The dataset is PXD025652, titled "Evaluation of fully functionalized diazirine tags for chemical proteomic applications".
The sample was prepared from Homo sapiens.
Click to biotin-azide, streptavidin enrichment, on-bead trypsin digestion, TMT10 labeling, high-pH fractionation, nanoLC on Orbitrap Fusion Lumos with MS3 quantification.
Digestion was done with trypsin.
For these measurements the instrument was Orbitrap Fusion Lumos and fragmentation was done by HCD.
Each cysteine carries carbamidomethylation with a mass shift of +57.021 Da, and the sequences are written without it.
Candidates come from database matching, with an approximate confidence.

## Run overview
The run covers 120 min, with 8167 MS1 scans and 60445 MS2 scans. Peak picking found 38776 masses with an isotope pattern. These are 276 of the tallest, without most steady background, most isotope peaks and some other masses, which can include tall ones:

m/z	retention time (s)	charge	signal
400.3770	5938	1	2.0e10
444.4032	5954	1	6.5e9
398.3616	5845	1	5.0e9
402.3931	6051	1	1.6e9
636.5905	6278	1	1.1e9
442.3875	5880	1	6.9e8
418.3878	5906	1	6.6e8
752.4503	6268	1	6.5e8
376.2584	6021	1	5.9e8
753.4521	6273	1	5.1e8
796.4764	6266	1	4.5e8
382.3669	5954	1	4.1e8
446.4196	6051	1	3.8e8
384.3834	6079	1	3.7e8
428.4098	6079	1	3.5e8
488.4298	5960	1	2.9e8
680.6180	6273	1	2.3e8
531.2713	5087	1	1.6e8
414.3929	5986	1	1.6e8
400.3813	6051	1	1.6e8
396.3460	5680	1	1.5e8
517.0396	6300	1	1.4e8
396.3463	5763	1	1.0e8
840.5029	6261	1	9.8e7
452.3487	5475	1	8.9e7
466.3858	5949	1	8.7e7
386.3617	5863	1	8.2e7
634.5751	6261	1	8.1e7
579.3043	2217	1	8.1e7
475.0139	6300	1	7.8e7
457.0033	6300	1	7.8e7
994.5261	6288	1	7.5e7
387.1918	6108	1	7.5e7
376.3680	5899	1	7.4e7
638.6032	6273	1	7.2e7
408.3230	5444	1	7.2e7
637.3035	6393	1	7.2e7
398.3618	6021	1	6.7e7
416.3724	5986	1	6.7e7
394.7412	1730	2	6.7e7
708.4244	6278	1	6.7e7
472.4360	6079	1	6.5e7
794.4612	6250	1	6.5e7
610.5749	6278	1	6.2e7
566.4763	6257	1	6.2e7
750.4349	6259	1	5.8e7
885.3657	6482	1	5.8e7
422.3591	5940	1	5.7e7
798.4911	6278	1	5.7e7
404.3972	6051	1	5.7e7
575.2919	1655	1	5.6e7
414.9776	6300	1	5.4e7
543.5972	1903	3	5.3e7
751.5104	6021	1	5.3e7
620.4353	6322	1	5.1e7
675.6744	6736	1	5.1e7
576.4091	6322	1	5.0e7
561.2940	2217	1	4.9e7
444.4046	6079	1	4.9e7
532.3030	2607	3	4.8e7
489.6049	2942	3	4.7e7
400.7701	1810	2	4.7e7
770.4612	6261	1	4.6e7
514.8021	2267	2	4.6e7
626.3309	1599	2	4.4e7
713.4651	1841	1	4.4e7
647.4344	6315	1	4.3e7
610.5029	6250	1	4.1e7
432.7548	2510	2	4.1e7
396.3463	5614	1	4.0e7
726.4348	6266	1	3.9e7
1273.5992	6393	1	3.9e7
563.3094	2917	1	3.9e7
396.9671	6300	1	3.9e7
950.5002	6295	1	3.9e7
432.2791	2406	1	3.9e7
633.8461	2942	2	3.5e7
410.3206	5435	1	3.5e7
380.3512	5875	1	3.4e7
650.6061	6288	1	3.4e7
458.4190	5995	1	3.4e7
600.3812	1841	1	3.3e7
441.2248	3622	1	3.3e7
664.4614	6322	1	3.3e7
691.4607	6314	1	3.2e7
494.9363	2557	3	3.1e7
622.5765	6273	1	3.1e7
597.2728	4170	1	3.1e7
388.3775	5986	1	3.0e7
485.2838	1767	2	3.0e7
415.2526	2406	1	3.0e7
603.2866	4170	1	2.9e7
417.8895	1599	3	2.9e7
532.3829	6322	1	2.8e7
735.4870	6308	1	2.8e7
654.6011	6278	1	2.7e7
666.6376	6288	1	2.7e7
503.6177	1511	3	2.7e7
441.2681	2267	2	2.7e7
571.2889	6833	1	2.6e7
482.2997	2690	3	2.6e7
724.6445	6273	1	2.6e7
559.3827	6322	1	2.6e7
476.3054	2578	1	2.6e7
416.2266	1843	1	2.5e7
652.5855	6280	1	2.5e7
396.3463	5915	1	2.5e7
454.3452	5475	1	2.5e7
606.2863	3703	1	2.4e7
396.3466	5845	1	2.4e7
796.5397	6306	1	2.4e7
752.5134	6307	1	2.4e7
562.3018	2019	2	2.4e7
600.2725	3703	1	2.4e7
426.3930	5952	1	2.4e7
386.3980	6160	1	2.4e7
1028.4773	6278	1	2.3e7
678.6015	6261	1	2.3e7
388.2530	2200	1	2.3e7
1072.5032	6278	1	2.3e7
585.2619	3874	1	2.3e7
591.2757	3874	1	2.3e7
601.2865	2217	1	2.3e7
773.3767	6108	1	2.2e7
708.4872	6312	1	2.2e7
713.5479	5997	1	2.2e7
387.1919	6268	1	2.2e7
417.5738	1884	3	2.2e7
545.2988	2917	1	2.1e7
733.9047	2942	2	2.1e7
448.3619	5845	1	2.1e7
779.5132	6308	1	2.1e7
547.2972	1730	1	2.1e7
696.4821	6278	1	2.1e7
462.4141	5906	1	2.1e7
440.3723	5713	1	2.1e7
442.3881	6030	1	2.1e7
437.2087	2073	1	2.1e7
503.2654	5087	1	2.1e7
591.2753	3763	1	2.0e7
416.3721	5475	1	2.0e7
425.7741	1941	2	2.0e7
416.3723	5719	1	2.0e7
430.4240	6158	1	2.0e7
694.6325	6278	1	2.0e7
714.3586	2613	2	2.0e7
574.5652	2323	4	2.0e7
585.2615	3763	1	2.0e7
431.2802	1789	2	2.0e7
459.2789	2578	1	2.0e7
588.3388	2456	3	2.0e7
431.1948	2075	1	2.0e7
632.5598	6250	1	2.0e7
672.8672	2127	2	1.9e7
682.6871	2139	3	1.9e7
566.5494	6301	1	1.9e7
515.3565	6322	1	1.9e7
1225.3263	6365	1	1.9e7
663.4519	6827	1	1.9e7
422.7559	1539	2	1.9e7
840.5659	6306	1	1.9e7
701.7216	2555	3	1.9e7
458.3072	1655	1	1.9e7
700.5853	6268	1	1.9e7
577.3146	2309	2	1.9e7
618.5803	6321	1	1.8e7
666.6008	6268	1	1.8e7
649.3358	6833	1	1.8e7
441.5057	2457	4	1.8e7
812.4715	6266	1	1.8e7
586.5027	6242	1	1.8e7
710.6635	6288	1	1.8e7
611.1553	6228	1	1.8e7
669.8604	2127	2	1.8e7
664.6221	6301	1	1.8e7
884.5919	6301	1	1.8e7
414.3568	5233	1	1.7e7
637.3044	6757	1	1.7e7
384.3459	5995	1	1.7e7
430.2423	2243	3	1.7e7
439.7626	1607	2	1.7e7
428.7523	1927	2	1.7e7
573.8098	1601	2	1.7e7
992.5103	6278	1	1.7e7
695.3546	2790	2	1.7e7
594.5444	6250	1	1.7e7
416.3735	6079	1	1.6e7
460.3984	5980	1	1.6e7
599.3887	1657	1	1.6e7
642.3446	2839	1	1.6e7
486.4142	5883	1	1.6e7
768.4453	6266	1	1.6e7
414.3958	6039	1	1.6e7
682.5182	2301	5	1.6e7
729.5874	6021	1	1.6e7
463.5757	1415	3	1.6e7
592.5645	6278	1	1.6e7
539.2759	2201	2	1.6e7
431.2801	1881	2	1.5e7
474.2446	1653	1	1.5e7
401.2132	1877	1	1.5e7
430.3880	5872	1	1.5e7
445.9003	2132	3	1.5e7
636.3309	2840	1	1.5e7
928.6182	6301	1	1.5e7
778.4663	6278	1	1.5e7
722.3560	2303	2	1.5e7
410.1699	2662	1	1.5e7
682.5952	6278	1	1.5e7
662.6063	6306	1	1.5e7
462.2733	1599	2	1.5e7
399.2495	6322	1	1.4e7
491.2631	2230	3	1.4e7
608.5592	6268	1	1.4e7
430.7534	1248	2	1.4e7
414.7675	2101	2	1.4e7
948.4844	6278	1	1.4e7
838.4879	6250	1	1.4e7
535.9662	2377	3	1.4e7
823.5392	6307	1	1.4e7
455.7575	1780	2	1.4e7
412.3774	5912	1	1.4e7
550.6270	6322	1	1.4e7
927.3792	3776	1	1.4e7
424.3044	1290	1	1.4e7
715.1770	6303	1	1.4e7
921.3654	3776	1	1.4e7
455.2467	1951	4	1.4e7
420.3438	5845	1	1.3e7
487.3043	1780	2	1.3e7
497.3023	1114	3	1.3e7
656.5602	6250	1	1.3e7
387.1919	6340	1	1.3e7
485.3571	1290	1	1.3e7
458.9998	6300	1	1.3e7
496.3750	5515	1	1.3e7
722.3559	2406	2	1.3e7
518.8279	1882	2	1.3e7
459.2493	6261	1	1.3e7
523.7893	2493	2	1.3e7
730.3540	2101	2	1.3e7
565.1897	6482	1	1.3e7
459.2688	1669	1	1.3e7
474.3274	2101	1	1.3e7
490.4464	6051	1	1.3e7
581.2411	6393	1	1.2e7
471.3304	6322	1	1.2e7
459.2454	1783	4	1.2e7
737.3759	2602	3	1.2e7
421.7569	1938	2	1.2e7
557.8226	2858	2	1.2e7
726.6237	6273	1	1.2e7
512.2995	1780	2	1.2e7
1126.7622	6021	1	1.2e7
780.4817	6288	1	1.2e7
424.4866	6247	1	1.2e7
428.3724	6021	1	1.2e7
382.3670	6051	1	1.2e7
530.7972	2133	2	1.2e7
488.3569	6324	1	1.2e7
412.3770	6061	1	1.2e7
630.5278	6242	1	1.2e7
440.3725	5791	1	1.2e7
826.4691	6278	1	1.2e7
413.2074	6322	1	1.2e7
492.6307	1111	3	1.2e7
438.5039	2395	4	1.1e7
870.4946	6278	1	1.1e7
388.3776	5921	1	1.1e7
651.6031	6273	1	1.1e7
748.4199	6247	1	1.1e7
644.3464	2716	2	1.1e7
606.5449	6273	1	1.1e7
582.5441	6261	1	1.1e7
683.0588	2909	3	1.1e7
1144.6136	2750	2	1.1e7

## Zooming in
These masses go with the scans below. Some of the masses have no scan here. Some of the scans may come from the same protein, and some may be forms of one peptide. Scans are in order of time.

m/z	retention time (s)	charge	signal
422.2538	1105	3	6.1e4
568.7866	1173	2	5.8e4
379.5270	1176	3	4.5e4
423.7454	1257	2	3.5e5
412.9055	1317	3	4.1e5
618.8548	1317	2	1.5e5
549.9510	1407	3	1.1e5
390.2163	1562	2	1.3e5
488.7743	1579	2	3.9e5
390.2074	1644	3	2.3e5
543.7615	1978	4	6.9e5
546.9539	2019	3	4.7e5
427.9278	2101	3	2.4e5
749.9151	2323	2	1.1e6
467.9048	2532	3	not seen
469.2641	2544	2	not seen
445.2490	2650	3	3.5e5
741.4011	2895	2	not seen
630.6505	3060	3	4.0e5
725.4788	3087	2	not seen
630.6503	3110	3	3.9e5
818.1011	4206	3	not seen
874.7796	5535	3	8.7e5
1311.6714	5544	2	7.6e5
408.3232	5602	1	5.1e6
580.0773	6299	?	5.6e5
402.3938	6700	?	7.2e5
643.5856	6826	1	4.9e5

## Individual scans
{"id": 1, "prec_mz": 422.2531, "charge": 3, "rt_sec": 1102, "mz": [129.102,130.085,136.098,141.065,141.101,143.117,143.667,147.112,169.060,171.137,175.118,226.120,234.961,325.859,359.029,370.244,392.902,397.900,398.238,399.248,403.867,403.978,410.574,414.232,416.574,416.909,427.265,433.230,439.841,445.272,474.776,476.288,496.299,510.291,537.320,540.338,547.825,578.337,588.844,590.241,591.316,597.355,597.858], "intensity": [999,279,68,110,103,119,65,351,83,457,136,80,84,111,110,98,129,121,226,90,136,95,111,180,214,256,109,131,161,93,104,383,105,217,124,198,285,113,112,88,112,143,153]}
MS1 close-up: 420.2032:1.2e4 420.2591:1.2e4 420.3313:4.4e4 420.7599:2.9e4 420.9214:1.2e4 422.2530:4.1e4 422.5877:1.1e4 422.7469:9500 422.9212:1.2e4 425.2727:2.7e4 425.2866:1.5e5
Identified fragments:
  129.102 y1-H2O
  130.085 y1-NH3
  147.112 y1
  169.060 b2-NH3
  226.120 b4 2+
  370.244 internal QIK
  399.248 y7-NH3 2+
  416.574 prec-NH3 3+
  416.909 prec-NH3 3+ M+1
  427.265 y4-H2O
  433.230 b4-H2O
  445.272 y4
  474.776 b8 2+
  476.288 y8 2+
  510.291 b9 2+
  540.338 y9 2+
  588.844 y10-NH3 2+
  597.355 y10 2+
  597.858 y10 2+ M+1
Match: ANKHQIKQAVK [99%]

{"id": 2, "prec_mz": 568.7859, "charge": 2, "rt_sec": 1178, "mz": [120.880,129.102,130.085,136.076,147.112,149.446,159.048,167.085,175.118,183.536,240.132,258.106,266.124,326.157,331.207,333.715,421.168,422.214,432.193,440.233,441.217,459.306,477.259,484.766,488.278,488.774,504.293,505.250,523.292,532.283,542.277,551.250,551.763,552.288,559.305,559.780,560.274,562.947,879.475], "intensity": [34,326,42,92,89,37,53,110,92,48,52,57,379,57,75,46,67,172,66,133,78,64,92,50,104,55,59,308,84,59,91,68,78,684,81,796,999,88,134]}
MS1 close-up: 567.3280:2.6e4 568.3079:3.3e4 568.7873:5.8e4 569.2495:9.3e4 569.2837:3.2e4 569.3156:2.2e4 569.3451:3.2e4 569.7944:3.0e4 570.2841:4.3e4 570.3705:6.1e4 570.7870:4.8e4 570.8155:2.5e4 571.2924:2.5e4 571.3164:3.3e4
Identified fragments:
  136.076 imm(Y)
  175.118 y1
  258.106 b2
  331.207 y3
  421.168 b3
  432.193 b7 2+
  440.233 y7 2+
  459.306 y4
  559.780 prec-H2O 2+
  560.274 prec-NH3 2+
  879.475 y7
Match: QEYQEKGVR [98%]

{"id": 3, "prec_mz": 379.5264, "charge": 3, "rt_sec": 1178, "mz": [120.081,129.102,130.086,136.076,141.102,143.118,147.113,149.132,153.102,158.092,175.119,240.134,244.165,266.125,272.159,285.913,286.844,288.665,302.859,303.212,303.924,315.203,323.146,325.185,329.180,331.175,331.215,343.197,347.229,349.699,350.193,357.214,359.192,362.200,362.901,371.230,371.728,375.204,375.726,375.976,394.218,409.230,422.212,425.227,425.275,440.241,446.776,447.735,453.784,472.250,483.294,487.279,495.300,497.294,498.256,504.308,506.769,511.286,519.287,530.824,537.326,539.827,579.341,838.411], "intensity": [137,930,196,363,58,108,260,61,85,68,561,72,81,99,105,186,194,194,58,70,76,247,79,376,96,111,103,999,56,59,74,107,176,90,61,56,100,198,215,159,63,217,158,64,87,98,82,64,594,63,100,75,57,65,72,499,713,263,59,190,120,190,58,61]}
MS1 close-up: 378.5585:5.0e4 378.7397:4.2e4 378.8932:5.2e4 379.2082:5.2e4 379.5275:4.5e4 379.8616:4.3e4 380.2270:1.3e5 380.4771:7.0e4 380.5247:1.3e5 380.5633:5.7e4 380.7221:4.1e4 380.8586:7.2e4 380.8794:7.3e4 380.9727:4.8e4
The same neutral mass as scan 2, at another charge and at about the same time. Shared peaks include scan 2's y1, y3 and y7 2+.
Identified fragments:
  136.076 imm(Y)
  158.092 y1-NH3
  175.119 y1
  331.215 y3
  349.699 y6-H2O 2+
  350.193 y6-NH3 2+
  440.241 y7 2+
Match: QEYQEKGVR [80%]

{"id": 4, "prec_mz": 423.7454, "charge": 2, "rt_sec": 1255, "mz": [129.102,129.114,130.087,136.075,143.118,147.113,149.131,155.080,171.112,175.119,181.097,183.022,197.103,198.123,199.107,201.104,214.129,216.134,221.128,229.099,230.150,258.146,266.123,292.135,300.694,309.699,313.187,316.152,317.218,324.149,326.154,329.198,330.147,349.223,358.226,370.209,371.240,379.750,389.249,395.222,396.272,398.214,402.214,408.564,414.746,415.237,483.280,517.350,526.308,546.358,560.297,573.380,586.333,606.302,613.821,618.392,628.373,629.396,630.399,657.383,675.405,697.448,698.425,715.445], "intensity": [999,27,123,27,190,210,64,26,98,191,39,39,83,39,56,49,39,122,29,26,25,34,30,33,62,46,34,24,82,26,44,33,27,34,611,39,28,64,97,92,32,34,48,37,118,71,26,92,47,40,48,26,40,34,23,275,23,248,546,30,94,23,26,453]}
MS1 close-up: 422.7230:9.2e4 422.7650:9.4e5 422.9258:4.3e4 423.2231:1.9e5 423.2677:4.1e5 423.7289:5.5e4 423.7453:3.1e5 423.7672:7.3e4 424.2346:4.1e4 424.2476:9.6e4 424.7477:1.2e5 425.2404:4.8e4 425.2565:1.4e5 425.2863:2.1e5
Identified fragments:
  129.114 imm(R)
  175.119 y1
  201.104 a2
  229.099 b2
  300.694 y5-H2O 2+
  309.699 y5 2+
  330.147 b3
  349.223 y6-H2O 2+
  358.226 y6 2+
  371.240 y3-H2O
  389.249 y3
  415.237 prec-NH3 2+
  517.350 y4
  618.392 y5
  698.425 y6-NH3
  715.445 y6
Match: MPTKTLR [95%]

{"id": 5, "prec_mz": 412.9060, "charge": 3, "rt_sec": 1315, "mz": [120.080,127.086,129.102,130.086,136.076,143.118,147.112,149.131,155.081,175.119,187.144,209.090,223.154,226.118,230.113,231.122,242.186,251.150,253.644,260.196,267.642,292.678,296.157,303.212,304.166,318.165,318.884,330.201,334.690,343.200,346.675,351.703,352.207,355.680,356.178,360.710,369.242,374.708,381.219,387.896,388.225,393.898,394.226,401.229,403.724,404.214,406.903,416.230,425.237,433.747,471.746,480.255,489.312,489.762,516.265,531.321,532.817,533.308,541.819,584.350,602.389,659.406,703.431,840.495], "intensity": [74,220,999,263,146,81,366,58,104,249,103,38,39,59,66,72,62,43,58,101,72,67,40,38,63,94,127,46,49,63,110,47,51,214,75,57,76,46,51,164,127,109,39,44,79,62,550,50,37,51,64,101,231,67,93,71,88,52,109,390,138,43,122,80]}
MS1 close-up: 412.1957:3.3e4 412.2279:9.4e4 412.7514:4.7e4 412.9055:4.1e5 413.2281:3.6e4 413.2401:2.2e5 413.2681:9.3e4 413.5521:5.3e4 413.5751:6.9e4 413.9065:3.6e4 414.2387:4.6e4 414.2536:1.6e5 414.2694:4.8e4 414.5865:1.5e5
Identified fragments:
  127.086 a2
  129.102 y1-H2O
  130.086 y1-NH3
  147.112 y1
  155.081 b2
  242.186 y2-H2O
  260.196 y2
  267.642 b5 2+
  318.165 b6 2+
  374.708 b7 2+
  393.898 y10 3+
  406.903 prec-H2O 3+
  416.230 b8-H2O 2+
  425.237 b8 2+
  480.255 b9-H2O 2+
  516.265 b5-H2O
  532.817 y9-H2O 2+
  533.308 y9-NH3 2+
  541.819 y9 2+
  602.389 y5
  703.431 y6
  840.495 y7
Match: GPNKHTLTQIK [99%]

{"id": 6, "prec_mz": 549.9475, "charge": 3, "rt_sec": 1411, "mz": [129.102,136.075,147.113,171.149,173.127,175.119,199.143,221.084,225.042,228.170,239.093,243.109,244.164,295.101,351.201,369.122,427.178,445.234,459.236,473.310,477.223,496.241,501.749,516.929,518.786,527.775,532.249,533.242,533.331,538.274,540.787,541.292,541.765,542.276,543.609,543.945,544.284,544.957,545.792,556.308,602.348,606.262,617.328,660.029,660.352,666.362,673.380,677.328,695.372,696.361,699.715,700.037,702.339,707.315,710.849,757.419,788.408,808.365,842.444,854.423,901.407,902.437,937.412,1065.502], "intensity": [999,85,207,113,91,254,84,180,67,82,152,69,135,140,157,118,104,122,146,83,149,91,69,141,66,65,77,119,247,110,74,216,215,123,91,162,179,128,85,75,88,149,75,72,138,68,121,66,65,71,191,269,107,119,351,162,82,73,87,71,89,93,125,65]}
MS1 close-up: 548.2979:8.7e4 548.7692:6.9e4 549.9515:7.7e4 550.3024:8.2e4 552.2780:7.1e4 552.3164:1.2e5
Identified fragments:
  175.119 y1
  228.170 b2
  477.223 y4
  516.929 y13 3+
  543.945 prec-H2O 3+
  544.284 prec-NH3 3+
  606.262 y5
  702.339 y12-NH3 2+
  707.315 y6
  710.849 y12 2+
  808.365 y7
  937.412 y8
  1065.502 y9
Match: VKNQLKETTEAACR [90%]

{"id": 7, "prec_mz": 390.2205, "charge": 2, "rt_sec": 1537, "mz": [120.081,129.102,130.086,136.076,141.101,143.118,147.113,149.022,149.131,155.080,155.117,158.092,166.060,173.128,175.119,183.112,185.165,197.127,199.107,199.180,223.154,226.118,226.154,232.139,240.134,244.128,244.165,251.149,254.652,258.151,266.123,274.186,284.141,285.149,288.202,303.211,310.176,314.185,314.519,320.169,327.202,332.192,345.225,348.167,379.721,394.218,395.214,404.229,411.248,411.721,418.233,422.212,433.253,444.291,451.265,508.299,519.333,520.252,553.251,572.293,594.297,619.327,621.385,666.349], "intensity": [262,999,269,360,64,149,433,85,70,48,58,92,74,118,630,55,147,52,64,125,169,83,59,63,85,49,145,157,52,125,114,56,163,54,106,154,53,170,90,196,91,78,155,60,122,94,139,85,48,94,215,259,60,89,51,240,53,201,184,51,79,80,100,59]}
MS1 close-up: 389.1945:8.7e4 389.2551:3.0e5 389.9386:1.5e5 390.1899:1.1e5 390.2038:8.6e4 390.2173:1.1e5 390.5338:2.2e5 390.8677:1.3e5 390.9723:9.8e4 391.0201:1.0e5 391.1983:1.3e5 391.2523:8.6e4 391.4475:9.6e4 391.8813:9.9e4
Identified fragments: none made
Match: unassigned

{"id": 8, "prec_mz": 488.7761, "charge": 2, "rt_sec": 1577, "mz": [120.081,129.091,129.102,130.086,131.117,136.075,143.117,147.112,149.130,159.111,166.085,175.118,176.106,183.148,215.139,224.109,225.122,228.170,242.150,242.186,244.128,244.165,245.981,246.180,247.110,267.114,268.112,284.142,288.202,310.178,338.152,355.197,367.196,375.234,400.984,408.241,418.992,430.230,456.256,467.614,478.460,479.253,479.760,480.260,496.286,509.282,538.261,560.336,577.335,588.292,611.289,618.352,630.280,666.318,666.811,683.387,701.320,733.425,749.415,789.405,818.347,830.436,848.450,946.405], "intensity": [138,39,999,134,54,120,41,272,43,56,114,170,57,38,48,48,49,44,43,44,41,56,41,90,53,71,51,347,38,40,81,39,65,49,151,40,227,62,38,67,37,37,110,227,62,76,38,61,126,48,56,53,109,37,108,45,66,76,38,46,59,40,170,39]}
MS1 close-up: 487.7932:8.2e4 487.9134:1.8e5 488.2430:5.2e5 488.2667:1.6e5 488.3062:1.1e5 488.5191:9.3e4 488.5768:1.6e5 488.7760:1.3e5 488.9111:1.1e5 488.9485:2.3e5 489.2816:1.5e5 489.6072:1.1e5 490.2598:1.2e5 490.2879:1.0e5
Identified fragments:
  129.102 y1-H2O
  130.086 y1-NH3
  136.075 imm(Y)
  147.112 y1
  244.128 b2
  310.178 y2
  367.196 y3
  479.253 b5-H2O
  480.260 prec-NH3 2+
  577.335 y5
  733.425 y7
  830.436 b8
  848.450 y8
Match: KDGVPIGYK [99%]

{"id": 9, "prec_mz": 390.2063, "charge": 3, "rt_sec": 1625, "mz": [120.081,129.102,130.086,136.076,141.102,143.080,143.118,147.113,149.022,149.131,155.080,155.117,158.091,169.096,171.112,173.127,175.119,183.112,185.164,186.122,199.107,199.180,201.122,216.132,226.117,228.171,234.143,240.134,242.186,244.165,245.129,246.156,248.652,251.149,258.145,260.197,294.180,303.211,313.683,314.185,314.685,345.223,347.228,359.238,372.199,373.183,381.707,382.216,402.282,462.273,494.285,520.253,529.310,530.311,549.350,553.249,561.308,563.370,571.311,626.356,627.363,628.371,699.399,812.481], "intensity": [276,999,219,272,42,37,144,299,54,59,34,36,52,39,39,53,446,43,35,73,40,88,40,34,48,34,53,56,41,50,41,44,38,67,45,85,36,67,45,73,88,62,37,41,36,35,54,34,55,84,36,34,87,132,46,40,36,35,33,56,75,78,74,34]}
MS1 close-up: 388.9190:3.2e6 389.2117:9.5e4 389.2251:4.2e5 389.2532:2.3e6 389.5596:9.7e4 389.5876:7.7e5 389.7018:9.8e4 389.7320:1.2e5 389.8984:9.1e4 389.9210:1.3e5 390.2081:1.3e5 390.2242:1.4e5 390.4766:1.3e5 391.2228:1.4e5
Identified fragments:
  129.102 y1-H2O
  130.086 y1-NH3
  136.076 imm(Y)
  141.102 b3-H2O 2+
  147.113 y1
  169.096 b2-NH3
  186.122 b2
  242.186 y2-H2O
  260.197 y2
  462.273 b4
Match: KGLYM(ox)ANDLK [90%]

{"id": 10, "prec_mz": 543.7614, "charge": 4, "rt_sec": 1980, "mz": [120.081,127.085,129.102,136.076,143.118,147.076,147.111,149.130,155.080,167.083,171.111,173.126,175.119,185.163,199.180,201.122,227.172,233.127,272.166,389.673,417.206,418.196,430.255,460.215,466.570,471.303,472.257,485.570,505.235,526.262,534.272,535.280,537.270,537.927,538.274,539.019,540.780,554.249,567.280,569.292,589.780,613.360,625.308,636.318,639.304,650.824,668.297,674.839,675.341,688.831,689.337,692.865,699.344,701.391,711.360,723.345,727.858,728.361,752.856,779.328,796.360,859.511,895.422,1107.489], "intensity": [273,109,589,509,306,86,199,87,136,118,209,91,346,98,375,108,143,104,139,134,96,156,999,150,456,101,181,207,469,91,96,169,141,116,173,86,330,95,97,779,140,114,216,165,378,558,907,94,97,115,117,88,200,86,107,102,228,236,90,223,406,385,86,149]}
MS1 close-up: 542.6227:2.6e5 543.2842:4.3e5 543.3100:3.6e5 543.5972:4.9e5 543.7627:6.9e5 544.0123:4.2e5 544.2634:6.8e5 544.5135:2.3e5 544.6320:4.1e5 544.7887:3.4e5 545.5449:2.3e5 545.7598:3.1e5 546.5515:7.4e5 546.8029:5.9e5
Identified fragments:
  120.081 imm(F)
  136.076 imm(Y)
  143.118 a2
  171.111 b2
  175.119 y1
  389.673 y6-H2O 2+
  418.196 y3
  505.235 y4
  639.304 b12 2+
  668.297 y5
  688.831 b13 2+
  689.337 b13 2+ M+1
  752.856 b14 2+
  779.328 y6-NH3
  796.360 y6
  895.422 y7
Match: VAGCSVHKGYAFVQYSNER [90%]

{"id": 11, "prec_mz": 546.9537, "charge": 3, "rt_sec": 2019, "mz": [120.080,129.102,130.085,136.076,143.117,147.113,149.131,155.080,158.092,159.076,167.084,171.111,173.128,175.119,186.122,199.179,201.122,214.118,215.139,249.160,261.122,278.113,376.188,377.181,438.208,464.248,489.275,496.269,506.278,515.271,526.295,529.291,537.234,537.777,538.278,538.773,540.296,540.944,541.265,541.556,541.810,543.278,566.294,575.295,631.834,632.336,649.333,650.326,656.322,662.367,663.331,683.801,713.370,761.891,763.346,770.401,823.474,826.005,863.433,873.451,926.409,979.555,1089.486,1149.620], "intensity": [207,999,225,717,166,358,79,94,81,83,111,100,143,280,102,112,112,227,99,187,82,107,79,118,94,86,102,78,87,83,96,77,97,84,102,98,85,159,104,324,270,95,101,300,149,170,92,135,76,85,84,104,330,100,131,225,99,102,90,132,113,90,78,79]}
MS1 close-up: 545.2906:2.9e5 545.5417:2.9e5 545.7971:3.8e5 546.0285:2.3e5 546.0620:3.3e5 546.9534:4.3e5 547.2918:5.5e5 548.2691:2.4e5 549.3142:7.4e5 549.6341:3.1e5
Identified fragments:
  129.102 y1-H2O
  130.085 y1-NH3
  136.076 imm(Y)
  147.113 y1
  186.122 a2
  214.118 b2
  377.181 b3
  496.269 y8 2+
  537.234 y4
  537.777 y9-H2O 2+
  538.278 y9-NH3 2+
  540.944 prec-H2O 3+
  566.294 y10-H2O 2+
  575.295 y10 2+
  631.834 y11 2+
  632.336 y11 2+ M+1
  650.326 y5
  713.370 y12 2+
  761.891 y13-NH3 2+
  770.401 y13 2+
  863.433 y7
  873.451 b8-NH3
Match: VNYIGTKNVIETCK [99%]

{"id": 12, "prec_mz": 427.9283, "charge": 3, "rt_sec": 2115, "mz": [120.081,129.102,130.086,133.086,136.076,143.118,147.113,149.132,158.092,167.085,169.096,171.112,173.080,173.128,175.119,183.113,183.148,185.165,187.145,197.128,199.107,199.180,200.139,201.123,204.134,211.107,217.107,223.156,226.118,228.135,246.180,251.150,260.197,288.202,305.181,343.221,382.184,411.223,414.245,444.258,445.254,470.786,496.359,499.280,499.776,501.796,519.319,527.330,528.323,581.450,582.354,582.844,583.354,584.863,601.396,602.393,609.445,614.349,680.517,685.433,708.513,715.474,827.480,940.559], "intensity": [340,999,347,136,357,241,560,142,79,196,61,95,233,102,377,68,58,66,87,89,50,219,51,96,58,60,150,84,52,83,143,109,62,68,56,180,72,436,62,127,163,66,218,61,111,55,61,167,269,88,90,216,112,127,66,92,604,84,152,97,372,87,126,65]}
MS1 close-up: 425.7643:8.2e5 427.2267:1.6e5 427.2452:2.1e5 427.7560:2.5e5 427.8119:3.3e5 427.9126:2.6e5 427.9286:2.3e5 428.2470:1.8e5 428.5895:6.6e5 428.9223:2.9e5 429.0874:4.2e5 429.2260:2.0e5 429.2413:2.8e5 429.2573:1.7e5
Identified fragments:
  129.102 y1-H2O
  130.086 y1-NH3
  147.113 y1
  200.139 a2
  204.134 y2
  211.107 b2-NH3
  228.135 b2
  414.245 y8 2+
  470.786 y9 2+
  527.330 y10 2+
  827.480 y8
  940.559 y9
Match: LNIIHVTGTKGK isolated at M+1 [55%]

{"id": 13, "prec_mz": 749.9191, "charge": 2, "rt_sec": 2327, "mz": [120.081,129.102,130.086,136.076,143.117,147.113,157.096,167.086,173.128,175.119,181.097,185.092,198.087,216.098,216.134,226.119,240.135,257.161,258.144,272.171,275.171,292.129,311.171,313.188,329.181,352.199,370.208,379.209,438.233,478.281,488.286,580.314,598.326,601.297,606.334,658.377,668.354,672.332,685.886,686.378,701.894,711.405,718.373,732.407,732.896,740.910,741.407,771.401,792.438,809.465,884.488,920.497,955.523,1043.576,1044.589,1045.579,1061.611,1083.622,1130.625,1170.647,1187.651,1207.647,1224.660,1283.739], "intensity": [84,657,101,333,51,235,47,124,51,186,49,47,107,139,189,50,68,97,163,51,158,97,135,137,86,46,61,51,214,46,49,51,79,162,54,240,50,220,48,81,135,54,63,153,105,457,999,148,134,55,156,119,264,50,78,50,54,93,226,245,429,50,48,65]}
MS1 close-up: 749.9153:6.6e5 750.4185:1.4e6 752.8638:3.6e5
Identified fragments:
  129.102 y1-H2O
  130.086 y1-NH3
  136.076 imm(Y)
  147.113 y1
  198.087 b2-H2O
  216.098 b2
  216.134 internal SK
  257.161 y2-H2O
  258.144 y2-NH3
  275.171 y2
  292.129 internal YQ
  311.171 b3-H2O
  329.181 b3
  438.233 y3
  601.297 y4
  668.354 b12-NH3 2+
  672.332 y5
  685.886 y12 2+
  711.405 b7-NH3
  740.910 prec-H2O 2+
  741.407 prec-NH3 2+
  771.401 y6
  884.488 y7
  955.523 y8
  1043.576 b10-H2O
  1083.622 y9
  1170.647 y10
  1207.647 b11-NH3
  1224.660 b11
  1283.739 y11
Match: QSISKALVAYYQK [99%]
Further peaks fit a co-eluting peptide: PSKGPLQSVQVFGR, 2+, precursor 750.42. Ions: y1 175.119, b2 185.092, b3 313.188, b4 370.208, y3 379.209, y5 606.334, y7 792.438, y8 920.497, y10 1130.625, y11 1187.651

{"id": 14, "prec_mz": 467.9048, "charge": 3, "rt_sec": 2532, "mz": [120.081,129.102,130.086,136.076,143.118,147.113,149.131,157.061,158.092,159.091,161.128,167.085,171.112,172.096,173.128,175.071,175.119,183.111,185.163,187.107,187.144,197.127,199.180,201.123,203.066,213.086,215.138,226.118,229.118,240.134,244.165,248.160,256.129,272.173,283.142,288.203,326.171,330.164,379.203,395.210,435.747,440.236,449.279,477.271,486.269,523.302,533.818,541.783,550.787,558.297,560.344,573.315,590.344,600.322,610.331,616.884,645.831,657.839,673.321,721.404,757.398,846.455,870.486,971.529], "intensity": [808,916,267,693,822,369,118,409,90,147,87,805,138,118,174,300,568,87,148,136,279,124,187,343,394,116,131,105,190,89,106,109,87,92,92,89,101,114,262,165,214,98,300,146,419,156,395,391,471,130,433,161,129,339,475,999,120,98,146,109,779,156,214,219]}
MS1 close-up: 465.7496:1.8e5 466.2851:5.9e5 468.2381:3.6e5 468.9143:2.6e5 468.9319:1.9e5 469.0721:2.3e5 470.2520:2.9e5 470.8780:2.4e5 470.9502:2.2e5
Identified fragments:
  120.081 imm(F)
  136.076 imm(Y)
  158.092 y1-NH3
  175.071 a2
  175.119 y1
  187.144 internal TI-CO
  197.127 internal TI-H2O
  201.123 internal VE-CO
  203.066 b2
  215.138 internal TI
  229.118 internal VE
  330.164 internal VET
  379.203 y6 2+
  395.210 y3
  435.747 y7 2+
  477.271 y8-H2O 2+
  486.269 y8 2+
  523.302 y4
  541.783 y9-H2O 2+
  550.787 y9 2+
  600.322 y10 2+
  610.331 y5
  657.839 y11 2+
  757.398 y6
  870.486 y7
  971.529 y8
Match: SDVETIFSKYGR [99%]

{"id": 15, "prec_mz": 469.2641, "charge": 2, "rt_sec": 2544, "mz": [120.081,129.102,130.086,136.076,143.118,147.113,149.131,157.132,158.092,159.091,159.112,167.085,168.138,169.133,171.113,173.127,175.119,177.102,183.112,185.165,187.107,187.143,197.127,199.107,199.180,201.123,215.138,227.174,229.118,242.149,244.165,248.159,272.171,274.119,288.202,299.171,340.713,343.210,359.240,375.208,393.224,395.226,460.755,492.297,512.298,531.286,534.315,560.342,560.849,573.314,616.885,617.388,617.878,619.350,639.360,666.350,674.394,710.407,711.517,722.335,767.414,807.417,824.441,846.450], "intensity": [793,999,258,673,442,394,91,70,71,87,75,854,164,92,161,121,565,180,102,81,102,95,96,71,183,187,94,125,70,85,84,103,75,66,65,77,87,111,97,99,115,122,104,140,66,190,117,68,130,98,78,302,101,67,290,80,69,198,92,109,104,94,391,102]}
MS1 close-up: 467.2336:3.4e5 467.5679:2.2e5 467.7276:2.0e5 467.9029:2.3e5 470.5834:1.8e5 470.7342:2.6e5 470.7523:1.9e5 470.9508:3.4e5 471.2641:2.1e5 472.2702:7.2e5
Identified fragments:
  120.081 imm(F)
  143.118 a2
  158.092 y1-NH3
  171.113 b2
  175.119 y1
  299.171 b3
  393.224 y3
  460.755 prec-NH3 2+
  492.297 y4
  639.360 y5
  767.414 y6
  807.417 y7-NH3
  824.441 y7
Match: IGQFVFAR [99%]

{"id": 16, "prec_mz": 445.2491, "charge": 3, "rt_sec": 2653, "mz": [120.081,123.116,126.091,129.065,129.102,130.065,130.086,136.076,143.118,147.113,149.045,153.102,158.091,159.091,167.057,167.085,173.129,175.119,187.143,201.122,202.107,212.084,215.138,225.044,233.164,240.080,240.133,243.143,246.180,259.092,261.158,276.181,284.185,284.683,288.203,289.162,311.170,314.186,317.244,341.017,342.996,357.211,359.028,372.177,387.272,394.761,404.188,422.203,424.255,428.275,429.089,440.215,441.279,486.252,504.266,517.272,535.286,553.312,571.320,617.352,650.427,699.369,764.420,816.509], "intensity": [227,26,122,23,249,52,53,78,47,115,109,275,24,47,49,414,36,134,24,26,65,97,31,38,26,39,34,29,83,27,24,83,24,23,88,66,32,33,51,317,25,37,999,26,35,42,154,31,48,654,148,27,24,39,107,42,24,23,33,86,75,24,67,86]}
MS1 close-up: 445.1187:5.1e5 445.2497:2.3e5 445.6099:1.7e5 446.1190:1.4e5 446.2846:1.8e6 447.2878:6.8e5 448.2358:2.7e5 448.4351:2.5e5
Identified fragments:
  120.081 imm(F)
  129.102 y1-H2O
  130.086 y1-NH3
  147.113 y1
  240.133 b2-H2O
  246.180 y2
  311.170 b3-H2O
  357.211 y3-H2O
  424.255 b4-H2O
  486.252 y4-H2O
  504.266 y4
  617.352 y5
  764.420 y6
Match: EKALQFLEEVK [99%]

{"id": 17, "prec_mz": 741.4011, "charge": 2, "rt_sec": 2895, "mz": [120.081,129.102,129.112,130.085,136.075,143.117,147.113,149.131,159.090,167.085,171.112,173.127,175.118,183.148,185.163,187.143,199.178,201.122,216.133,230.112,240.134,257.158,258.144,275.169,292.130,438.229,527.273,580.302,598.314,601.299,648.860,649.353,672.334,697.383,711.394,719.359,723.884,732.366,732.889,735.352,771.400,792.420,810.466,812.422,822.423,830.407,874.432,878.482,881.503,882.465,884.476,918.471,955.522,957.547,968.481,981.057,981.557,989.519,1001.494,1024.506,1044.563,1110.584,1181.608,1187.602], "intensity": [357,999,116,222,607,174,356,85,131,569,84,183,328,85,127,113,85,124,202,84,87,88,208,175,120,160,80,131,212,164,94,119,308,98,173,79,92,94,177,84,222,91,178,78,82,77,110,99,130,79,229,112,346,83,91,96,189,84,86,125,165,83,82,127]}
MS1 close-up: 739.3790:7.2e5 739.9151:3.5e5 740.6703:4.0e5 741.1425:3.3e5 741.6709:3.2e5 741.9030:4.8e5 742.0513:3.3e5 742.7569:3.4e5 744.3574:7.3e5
Relative to scan 13, this peptide measures about 17.04 Da lighter. Shared peaks include that scan's y1, y2, y3, y4, y5, y6, y7 and y8.
Identified fragments:
  129.102 y1-H2O
  130.085 y1-NH3
  136.075 imm(Y)
  147.113 y1
  257.158 y2-H2O
  258.144 y2-NH3
  275.169 y2
  438.229 y3
  527.273 b5
  580.302 b6-H2O
  598.314 b6
  601.299 y4
  672.334 y5
  711.394 b7
  732.889 prec-NH3 2+
  771.400 y6
  810.466 b8
  881.503 b9
  884.476 y7
  955.522 y8
  1044.563 b10
Match: (pyro)-QSISKALVAYYQK [99%]

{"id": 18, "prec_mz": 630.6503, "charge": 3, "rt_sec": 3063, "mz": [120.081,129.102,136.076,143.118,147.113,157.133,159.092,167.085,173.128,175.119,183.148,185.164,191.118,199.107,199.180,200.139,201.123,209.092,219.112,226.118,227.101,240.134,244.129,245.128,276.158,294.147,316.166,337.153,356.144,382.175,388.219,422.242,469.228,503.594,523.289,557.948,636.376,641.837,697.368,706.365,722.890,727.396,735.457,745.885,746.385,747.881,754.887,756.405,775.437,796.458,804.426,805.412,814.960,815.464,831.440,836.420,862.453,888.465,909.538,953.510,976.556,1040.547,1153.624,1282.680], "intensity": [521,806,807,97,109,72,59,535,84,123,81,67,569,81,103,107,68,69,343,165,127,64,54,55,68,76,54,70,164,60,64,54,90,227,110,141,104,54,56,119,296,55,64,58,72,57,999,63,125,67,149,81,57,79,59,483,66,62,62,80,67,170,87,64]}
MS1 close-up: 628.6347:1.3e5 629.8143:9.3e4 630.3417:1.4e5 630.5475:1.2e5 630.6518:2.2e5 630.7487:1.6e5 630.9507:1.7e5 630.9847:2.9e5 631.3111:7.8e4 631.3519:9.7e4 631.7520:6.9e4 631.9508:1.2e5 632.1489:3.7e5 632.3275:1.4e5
Identified fragments:
  120.081 imm(F)
  129.102 y1-H2O
  136.076 imm(Y)
  147.113 y1
  173.128 internal IS-CO
  191.118 a2
  199.107 internal PE-CO
  201.123 internal IS
  209.092 internal PE-H2O
  219.112 b2
  227.101 internal PE
  294.147 y2
  356.144 internal PEE
  382.175 b3
  422.242 y3
  469.228 internal PEEI
  503.594 y13 3+
  523.289 y4
  557.948 y14 3+
  636.376 y5
  641.837 y11 2+
  706.365 y12 2+
  722.890 y13-CH4SO 2+
  745.885 y13-H2O 2+
  746.385 y13-NH3 2+
  754.887 y13 2+
  836.420 y14 2+
  953.510 y8
  1040.547 y9
  1153.624 y10
  1282.680 y11
Match: AFYPEEISSMVLTKM(ox)K [99%]

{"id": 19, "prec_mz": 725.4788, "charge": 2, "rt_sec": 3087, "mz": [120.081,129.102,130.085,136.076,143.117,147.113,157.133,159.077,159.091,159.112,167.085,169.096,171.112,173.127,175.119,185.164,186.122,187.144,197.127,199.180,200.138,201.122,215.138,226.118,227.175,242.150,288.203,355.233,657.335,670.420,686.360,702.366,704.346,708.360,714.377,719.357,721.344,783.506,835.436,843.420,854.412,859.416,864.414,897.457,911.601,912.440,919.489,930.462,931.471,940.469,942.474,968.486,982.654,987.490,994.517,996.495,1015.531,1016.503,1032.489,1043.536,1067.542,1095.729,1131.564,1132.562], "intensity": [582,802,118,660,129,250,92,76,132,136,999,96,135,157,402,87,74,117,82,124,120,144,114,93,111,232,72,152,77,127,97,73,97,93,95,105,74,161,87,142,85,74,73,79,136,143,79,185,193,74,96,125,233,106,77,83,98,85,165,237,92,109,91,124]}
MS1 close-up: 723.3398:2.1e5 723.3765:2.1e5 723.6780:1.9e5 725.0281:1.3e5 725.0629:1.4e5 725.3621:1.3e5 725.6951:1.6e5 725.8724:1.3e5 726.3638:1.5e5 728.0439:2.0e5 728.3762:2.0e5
Identified fragments:
  175.119 y1
  242.150 b3
  355.233 b4
  670.420 y6
  783.506 y7
  911.601 y8
  982.654 y9
  1095.729 y10
Match: GAIILAKLSIVPVR [90%]

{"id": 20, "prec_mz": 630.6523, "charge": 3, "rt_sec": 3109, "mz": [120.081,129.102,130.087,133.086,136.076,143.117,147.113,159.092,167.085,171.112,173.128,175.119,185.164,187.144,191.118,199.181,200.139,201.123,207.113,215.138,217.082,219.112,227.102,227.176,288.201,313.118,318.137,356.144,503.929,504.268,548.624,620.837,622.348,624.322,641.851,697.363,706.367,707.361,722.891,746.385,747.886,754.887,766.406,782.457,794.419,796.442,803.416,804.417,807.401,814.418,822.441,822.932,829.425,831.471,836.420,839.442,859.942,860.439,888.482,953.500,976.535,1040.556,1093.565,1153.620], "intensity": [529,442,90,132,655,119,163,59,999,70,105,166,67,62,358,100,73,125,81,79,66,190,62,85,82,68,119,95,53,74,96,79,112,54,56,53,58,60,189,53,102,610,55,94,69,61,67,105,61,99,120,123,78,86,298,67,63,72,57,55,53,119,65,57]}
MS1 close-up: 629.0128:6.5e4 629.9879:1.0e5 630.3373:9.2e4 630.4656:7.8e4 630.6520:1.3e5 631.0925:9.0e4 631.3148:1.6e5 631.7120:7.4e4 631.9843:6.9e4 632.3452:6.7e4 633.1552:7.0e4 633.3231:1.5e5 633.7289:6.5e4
Same precursor as scan 18. A modification may sit on another residue here, which would move the fragments between the two sites. Recurring here: scan 18's y1, y8, y9, y10, y11 2+, y12 2+, y13 2+ and y14 2+.
Identified fragments:
  120.081 imm(F)
  129.102 y1-H2O
  130.087 y1-NH3
  136.076 imm(Y)
  147.113 y1
  191.118 a2
  219.112 b2
  356.144 internal PEE
  641.851 y11 2+
  697.363 y12-H2O 2+
  706.367 y12 2+
  722.891 y13-CH4SO 2+
  746.385 y13-NH3 2+
  754.887 y13 2+
  804.417 y14-CH4SO 2+
  836.420 y14 2+
  953.500 y8
  1040.556 y9
  1153.620 y10
Match: AFYPEEISSM(ox)VLTKMK [70%]; alternatively AFYPEEISSMVLTKM(ox)K [25%]

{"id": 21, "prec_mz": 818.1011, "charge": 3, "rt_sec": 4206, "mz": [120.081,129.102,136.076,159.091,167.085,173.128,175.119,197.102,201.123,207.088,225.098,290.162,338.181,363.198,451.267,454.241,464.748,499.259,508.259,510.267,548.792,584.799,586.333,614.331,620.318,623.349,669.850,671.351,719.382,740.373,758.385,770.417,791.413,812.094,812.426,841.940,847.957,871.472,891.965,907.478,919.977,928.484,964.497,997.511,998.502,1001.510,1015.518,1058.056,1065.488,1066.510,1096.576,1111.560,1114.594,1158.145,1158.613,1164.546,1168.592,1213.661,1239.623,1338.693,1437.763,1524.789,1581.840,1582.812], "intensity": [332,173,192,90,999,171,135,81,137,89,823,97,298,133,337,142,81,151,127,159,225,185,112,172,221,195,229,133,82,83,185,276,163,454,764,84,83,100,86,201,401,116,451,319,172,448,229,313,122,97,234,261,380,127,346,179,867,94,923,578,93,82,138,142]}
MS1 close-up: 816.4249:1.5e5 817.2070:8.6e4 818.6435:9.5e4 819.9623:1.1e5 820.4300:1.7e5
Identified fragments:
  120.081 imm(F)
  136.076 imm(Y)
  173.128 internal SI-CO
  175.119 y1
  197.102 a2
  201.123 internal SI
  207.088 b2-H2O
  225.098 b2
  338.181 b3
  363.198 y3
  451.267 b4
  454.241 y7 2+
  464.748 b9 2+
  499.259 b10-H2O 2+
  508.259 b10 2+
  510.267 y4
  548.792 b11-H2O 2+
  584.799 y10 2+
  586.333 a5
  614.331 b5
  620.318 y11 2+
  623.349 y5
  669.850 y12 2+
  671.351 b6
  719.382 y13 2+
  740.373 b7-H2O
  758.385 b7
  770.417 y6
  791.413 y15 2+
  812.094 prec-H2O 3+
  812.426 prec-NH3 3+
  841.940 b17 2+
  847.957 y16 2+
  871.472 b8
  907.478 y7
  919.977 y18 2+
  928.484 b9
  964.497 y8
  997.511 b10-H2O
  1001.510 y19 2+
  1015.518 b10
  1058.056 y20 2+
  1096.576 b11-H2O
  1111.560 y9
  1114.594 b11
  1168.592 y10
  1213.661 b12
  1239.623 y11
  1338.693 y12
  1437.763 y13
  1524.789 y14
  1581.840 y15
Match: HSILYGSLGSVVAGFGHFLFTSR [90%]

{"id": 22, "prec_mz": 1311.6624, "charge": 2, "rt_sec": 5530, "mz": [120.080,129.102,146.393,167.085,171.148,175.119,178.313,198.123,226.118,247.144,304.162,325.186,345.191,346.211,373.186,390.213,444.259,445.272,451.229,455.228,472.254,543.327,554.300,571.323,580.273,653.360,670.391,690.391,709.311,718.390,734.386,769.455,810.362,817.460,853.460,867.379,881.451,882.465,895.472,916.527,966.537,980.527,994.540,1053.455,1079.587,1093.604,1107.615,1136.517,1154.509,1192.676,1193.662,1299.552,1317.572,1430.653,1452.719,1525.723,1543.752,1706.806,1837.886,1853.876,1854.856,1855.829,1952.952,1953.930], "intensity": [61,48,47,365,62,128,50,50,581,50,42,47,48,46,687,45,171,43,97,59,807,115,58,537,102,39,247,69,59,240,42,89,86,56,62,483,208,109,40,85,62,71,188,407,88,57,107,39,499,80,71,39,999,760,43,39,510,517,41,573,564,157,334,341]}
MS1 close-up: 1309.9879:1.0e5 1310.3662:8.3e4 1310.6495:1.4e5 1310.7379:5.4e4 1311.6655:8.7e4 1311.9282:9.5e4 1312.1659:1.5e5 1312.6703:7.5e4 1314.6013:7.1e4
Identified fragments:
  120.080 imm(F)
  171.148 a2
  175.119 y1
  198.123 internal PQ-CO
  226.118 internal PQ
  247.144 internal FV
  304.162 y2
  325.186 internal VPQ
  346.211 internal FVV
  373.186 internal PQF
  451.229 y3
  472.254 internal VPQF
  543.327 a5
  554.300 b5-NH3
  571.323 b5
  580.273 y4
  653.360 b6-NH3
  670.391 b6
  709.311 y5
  718.390 internal PQFVVF
  769.455 b7
  810.362 y6
  867.379 y7
  916.527 b8
  1053.455 y8
  1079.587 b9
  1154.509 y9
  1192.676 b10
  1299.552 y10-H2O
  1317.572 y10
  1430.653 y11
  1525.723 y12-H2O
  1543.752 y12
  1706.806 y13
  1853.876 y14
  1952.952 y15
Match: VVPQFVVFYLIYTWGTEEFER [99%]

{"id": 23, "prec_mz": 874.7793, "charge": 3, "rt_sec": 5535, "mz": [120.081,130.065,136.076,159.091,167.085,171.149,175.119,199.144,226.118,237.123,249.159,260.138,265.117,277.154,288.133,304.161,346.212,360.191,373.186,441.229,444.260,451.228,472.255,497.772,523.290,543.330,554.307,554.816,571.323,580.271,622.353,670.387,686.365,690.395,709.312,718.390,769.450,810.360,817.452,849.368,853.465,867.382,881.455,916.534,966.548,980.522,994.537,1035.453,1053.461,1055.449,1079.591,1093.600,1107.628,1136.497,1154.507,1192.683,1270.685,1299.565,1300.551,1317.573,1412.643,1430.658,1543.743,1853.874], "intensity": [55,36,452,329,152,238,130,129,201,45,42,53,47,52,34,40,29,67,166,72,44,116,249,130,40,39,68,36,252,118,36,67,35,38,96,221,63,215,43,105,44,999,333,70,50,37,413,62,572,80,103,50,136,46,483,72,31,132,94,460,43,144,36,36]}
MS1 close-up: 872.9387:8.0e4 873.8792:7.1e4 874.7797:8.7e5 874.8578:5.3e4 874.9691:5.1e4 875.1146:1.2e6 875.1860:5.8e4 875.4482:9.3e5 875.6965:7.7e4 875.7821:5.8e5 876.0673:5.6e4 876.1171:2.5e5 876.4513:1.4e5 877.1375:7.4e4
Same neutral mass as scan 22, in a different charge state and at about the same time. The peaks in common include that scan's y6, y7, y8, y9, y10, y11, y12 and y14.
Identified fragments:
  120.081 imm(F)
  136.076 imm(Y)
  159.091 imm(W)
  171.149 a2
  175.119 y1
  199.144 b2
  226.118 y3 2+
  237.123 internal YT-CO
  249.159 internal YL-CO
  260.138 internal TW-CO
  265.117 internal YT
  277.154 internal YL
  288.133 internal TW
  304.161 y2
  346.212 internal FVV
  373.186 internal PQF
  451.228 y3
  472.255 internal VPQF
  523.290 internal VFYL
  543.330 a5
  571.323 b5
  580.271 y4
  670.387 b6
  709.312 y5
  718.390 internal PQFVVF
  810.360 y6
  849.368 y7-H2O
  867.382 y7
  916.534 b8
  1035.453 y8-H2O
  1053.461 y8
  1079.591 b9
  1136.497 y9-H2O
  1154.507 y9
  1192.683 b10
  1299.565 y10-H2O
  1300.551 y10-NH3
  1317.573 y10
  1412.643 y11-H2O
  1430.658 y11
  1543.743 y12
  1853.874 y14
Match: VVPQFVVFYLIYTWGTEEFER [99%]

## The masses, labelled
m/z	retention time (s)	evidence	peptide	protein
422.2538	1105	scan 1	ANKHQIKQAVK	RPL23A
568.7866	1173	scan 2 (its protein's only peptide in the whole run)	QEYQEKGVR	ACTR2 (rests on one peptide)
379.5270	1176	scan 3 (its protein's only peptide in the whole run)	QEYQEKGVR (uncertain)	ACTR2, if the peptide is right (rests on one peptide)
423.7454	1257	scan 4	MPTKTLR	RPS20
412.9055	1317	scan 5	GPNKHTLTQIK	CCT6A
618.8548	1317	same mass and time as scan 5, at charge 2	GPNKHTLTQIK	CCT6A
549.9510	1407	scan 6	VKNQLKETTEAACR	GSTK1
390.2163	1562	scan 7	not assigned	-
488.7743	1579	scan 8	KDGVPIGYK	PPIH
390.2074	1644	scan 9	KGLYM(ox)ANDLK	GSTK1
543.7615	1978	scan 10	VAGCSVHKGYAFVQYSNER	RALY
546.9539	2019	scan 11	VNYIGTKNVIETCK	NSDHL
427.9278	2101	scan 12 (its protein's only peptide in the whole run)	LNIIHVTGTKGK isolated at M+1 (uncertain)	FPGS, if the peptide is right (rests on one peptide)
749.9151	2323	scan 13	QSISKALVAYYQK	RPS16
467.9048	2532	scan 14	SDVETIFSKYGR	RALY
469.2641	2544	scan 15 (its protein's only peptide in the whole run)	IGQFVFAR	AASDHPPT (rests on one peptide)
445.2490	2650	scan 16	EKALQFLEEVK	CCT6A
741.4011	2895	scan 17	(pyro)-QSISKALVAYYQK	RPS16
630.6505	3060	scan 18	AFYPEEISSMVLTKM(ox)K	HSPA1A
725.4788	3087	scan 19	GAIILAKLSIVPVR	RPS2
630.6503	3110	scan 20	AFYPEEISSM(ox)VLTKMK (site uncertain)	HSPA1A
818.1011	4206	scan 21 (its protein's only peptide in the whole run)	HSILYGSLGSVVAGFGHFLFTSR	COX20 (rests on one peptide)
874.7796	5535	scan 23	VVPQFVVFYLIYTWGTEEFER	UQCRQ
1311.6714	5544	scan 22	VVPQFVVFYLIYTWGTEEFER	UQCRQ
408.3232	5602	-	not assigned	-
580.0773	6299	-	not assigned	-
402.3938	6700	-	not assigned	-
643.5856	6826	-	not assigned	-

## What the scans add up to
- Scans 5 and 16: 2 peptides of T-complex protein 1 subunit zeta (CCT6A, P40227). These scans cover residues 128-138 and 378-388 of its 531 residues.
- Scans 6 and 9: 2 peptides of Glutathione S-transferase kappa 1 (GSTK1, Q9Y2Q3). These scans cover residues 62-71 and 164-177 of its 226 residues.
- Scans 10 and 14: 2 peptides of RNA-binding protein Raly (RALY, Q9UKM9). These scans cover residues 36-66 of its 306 residues.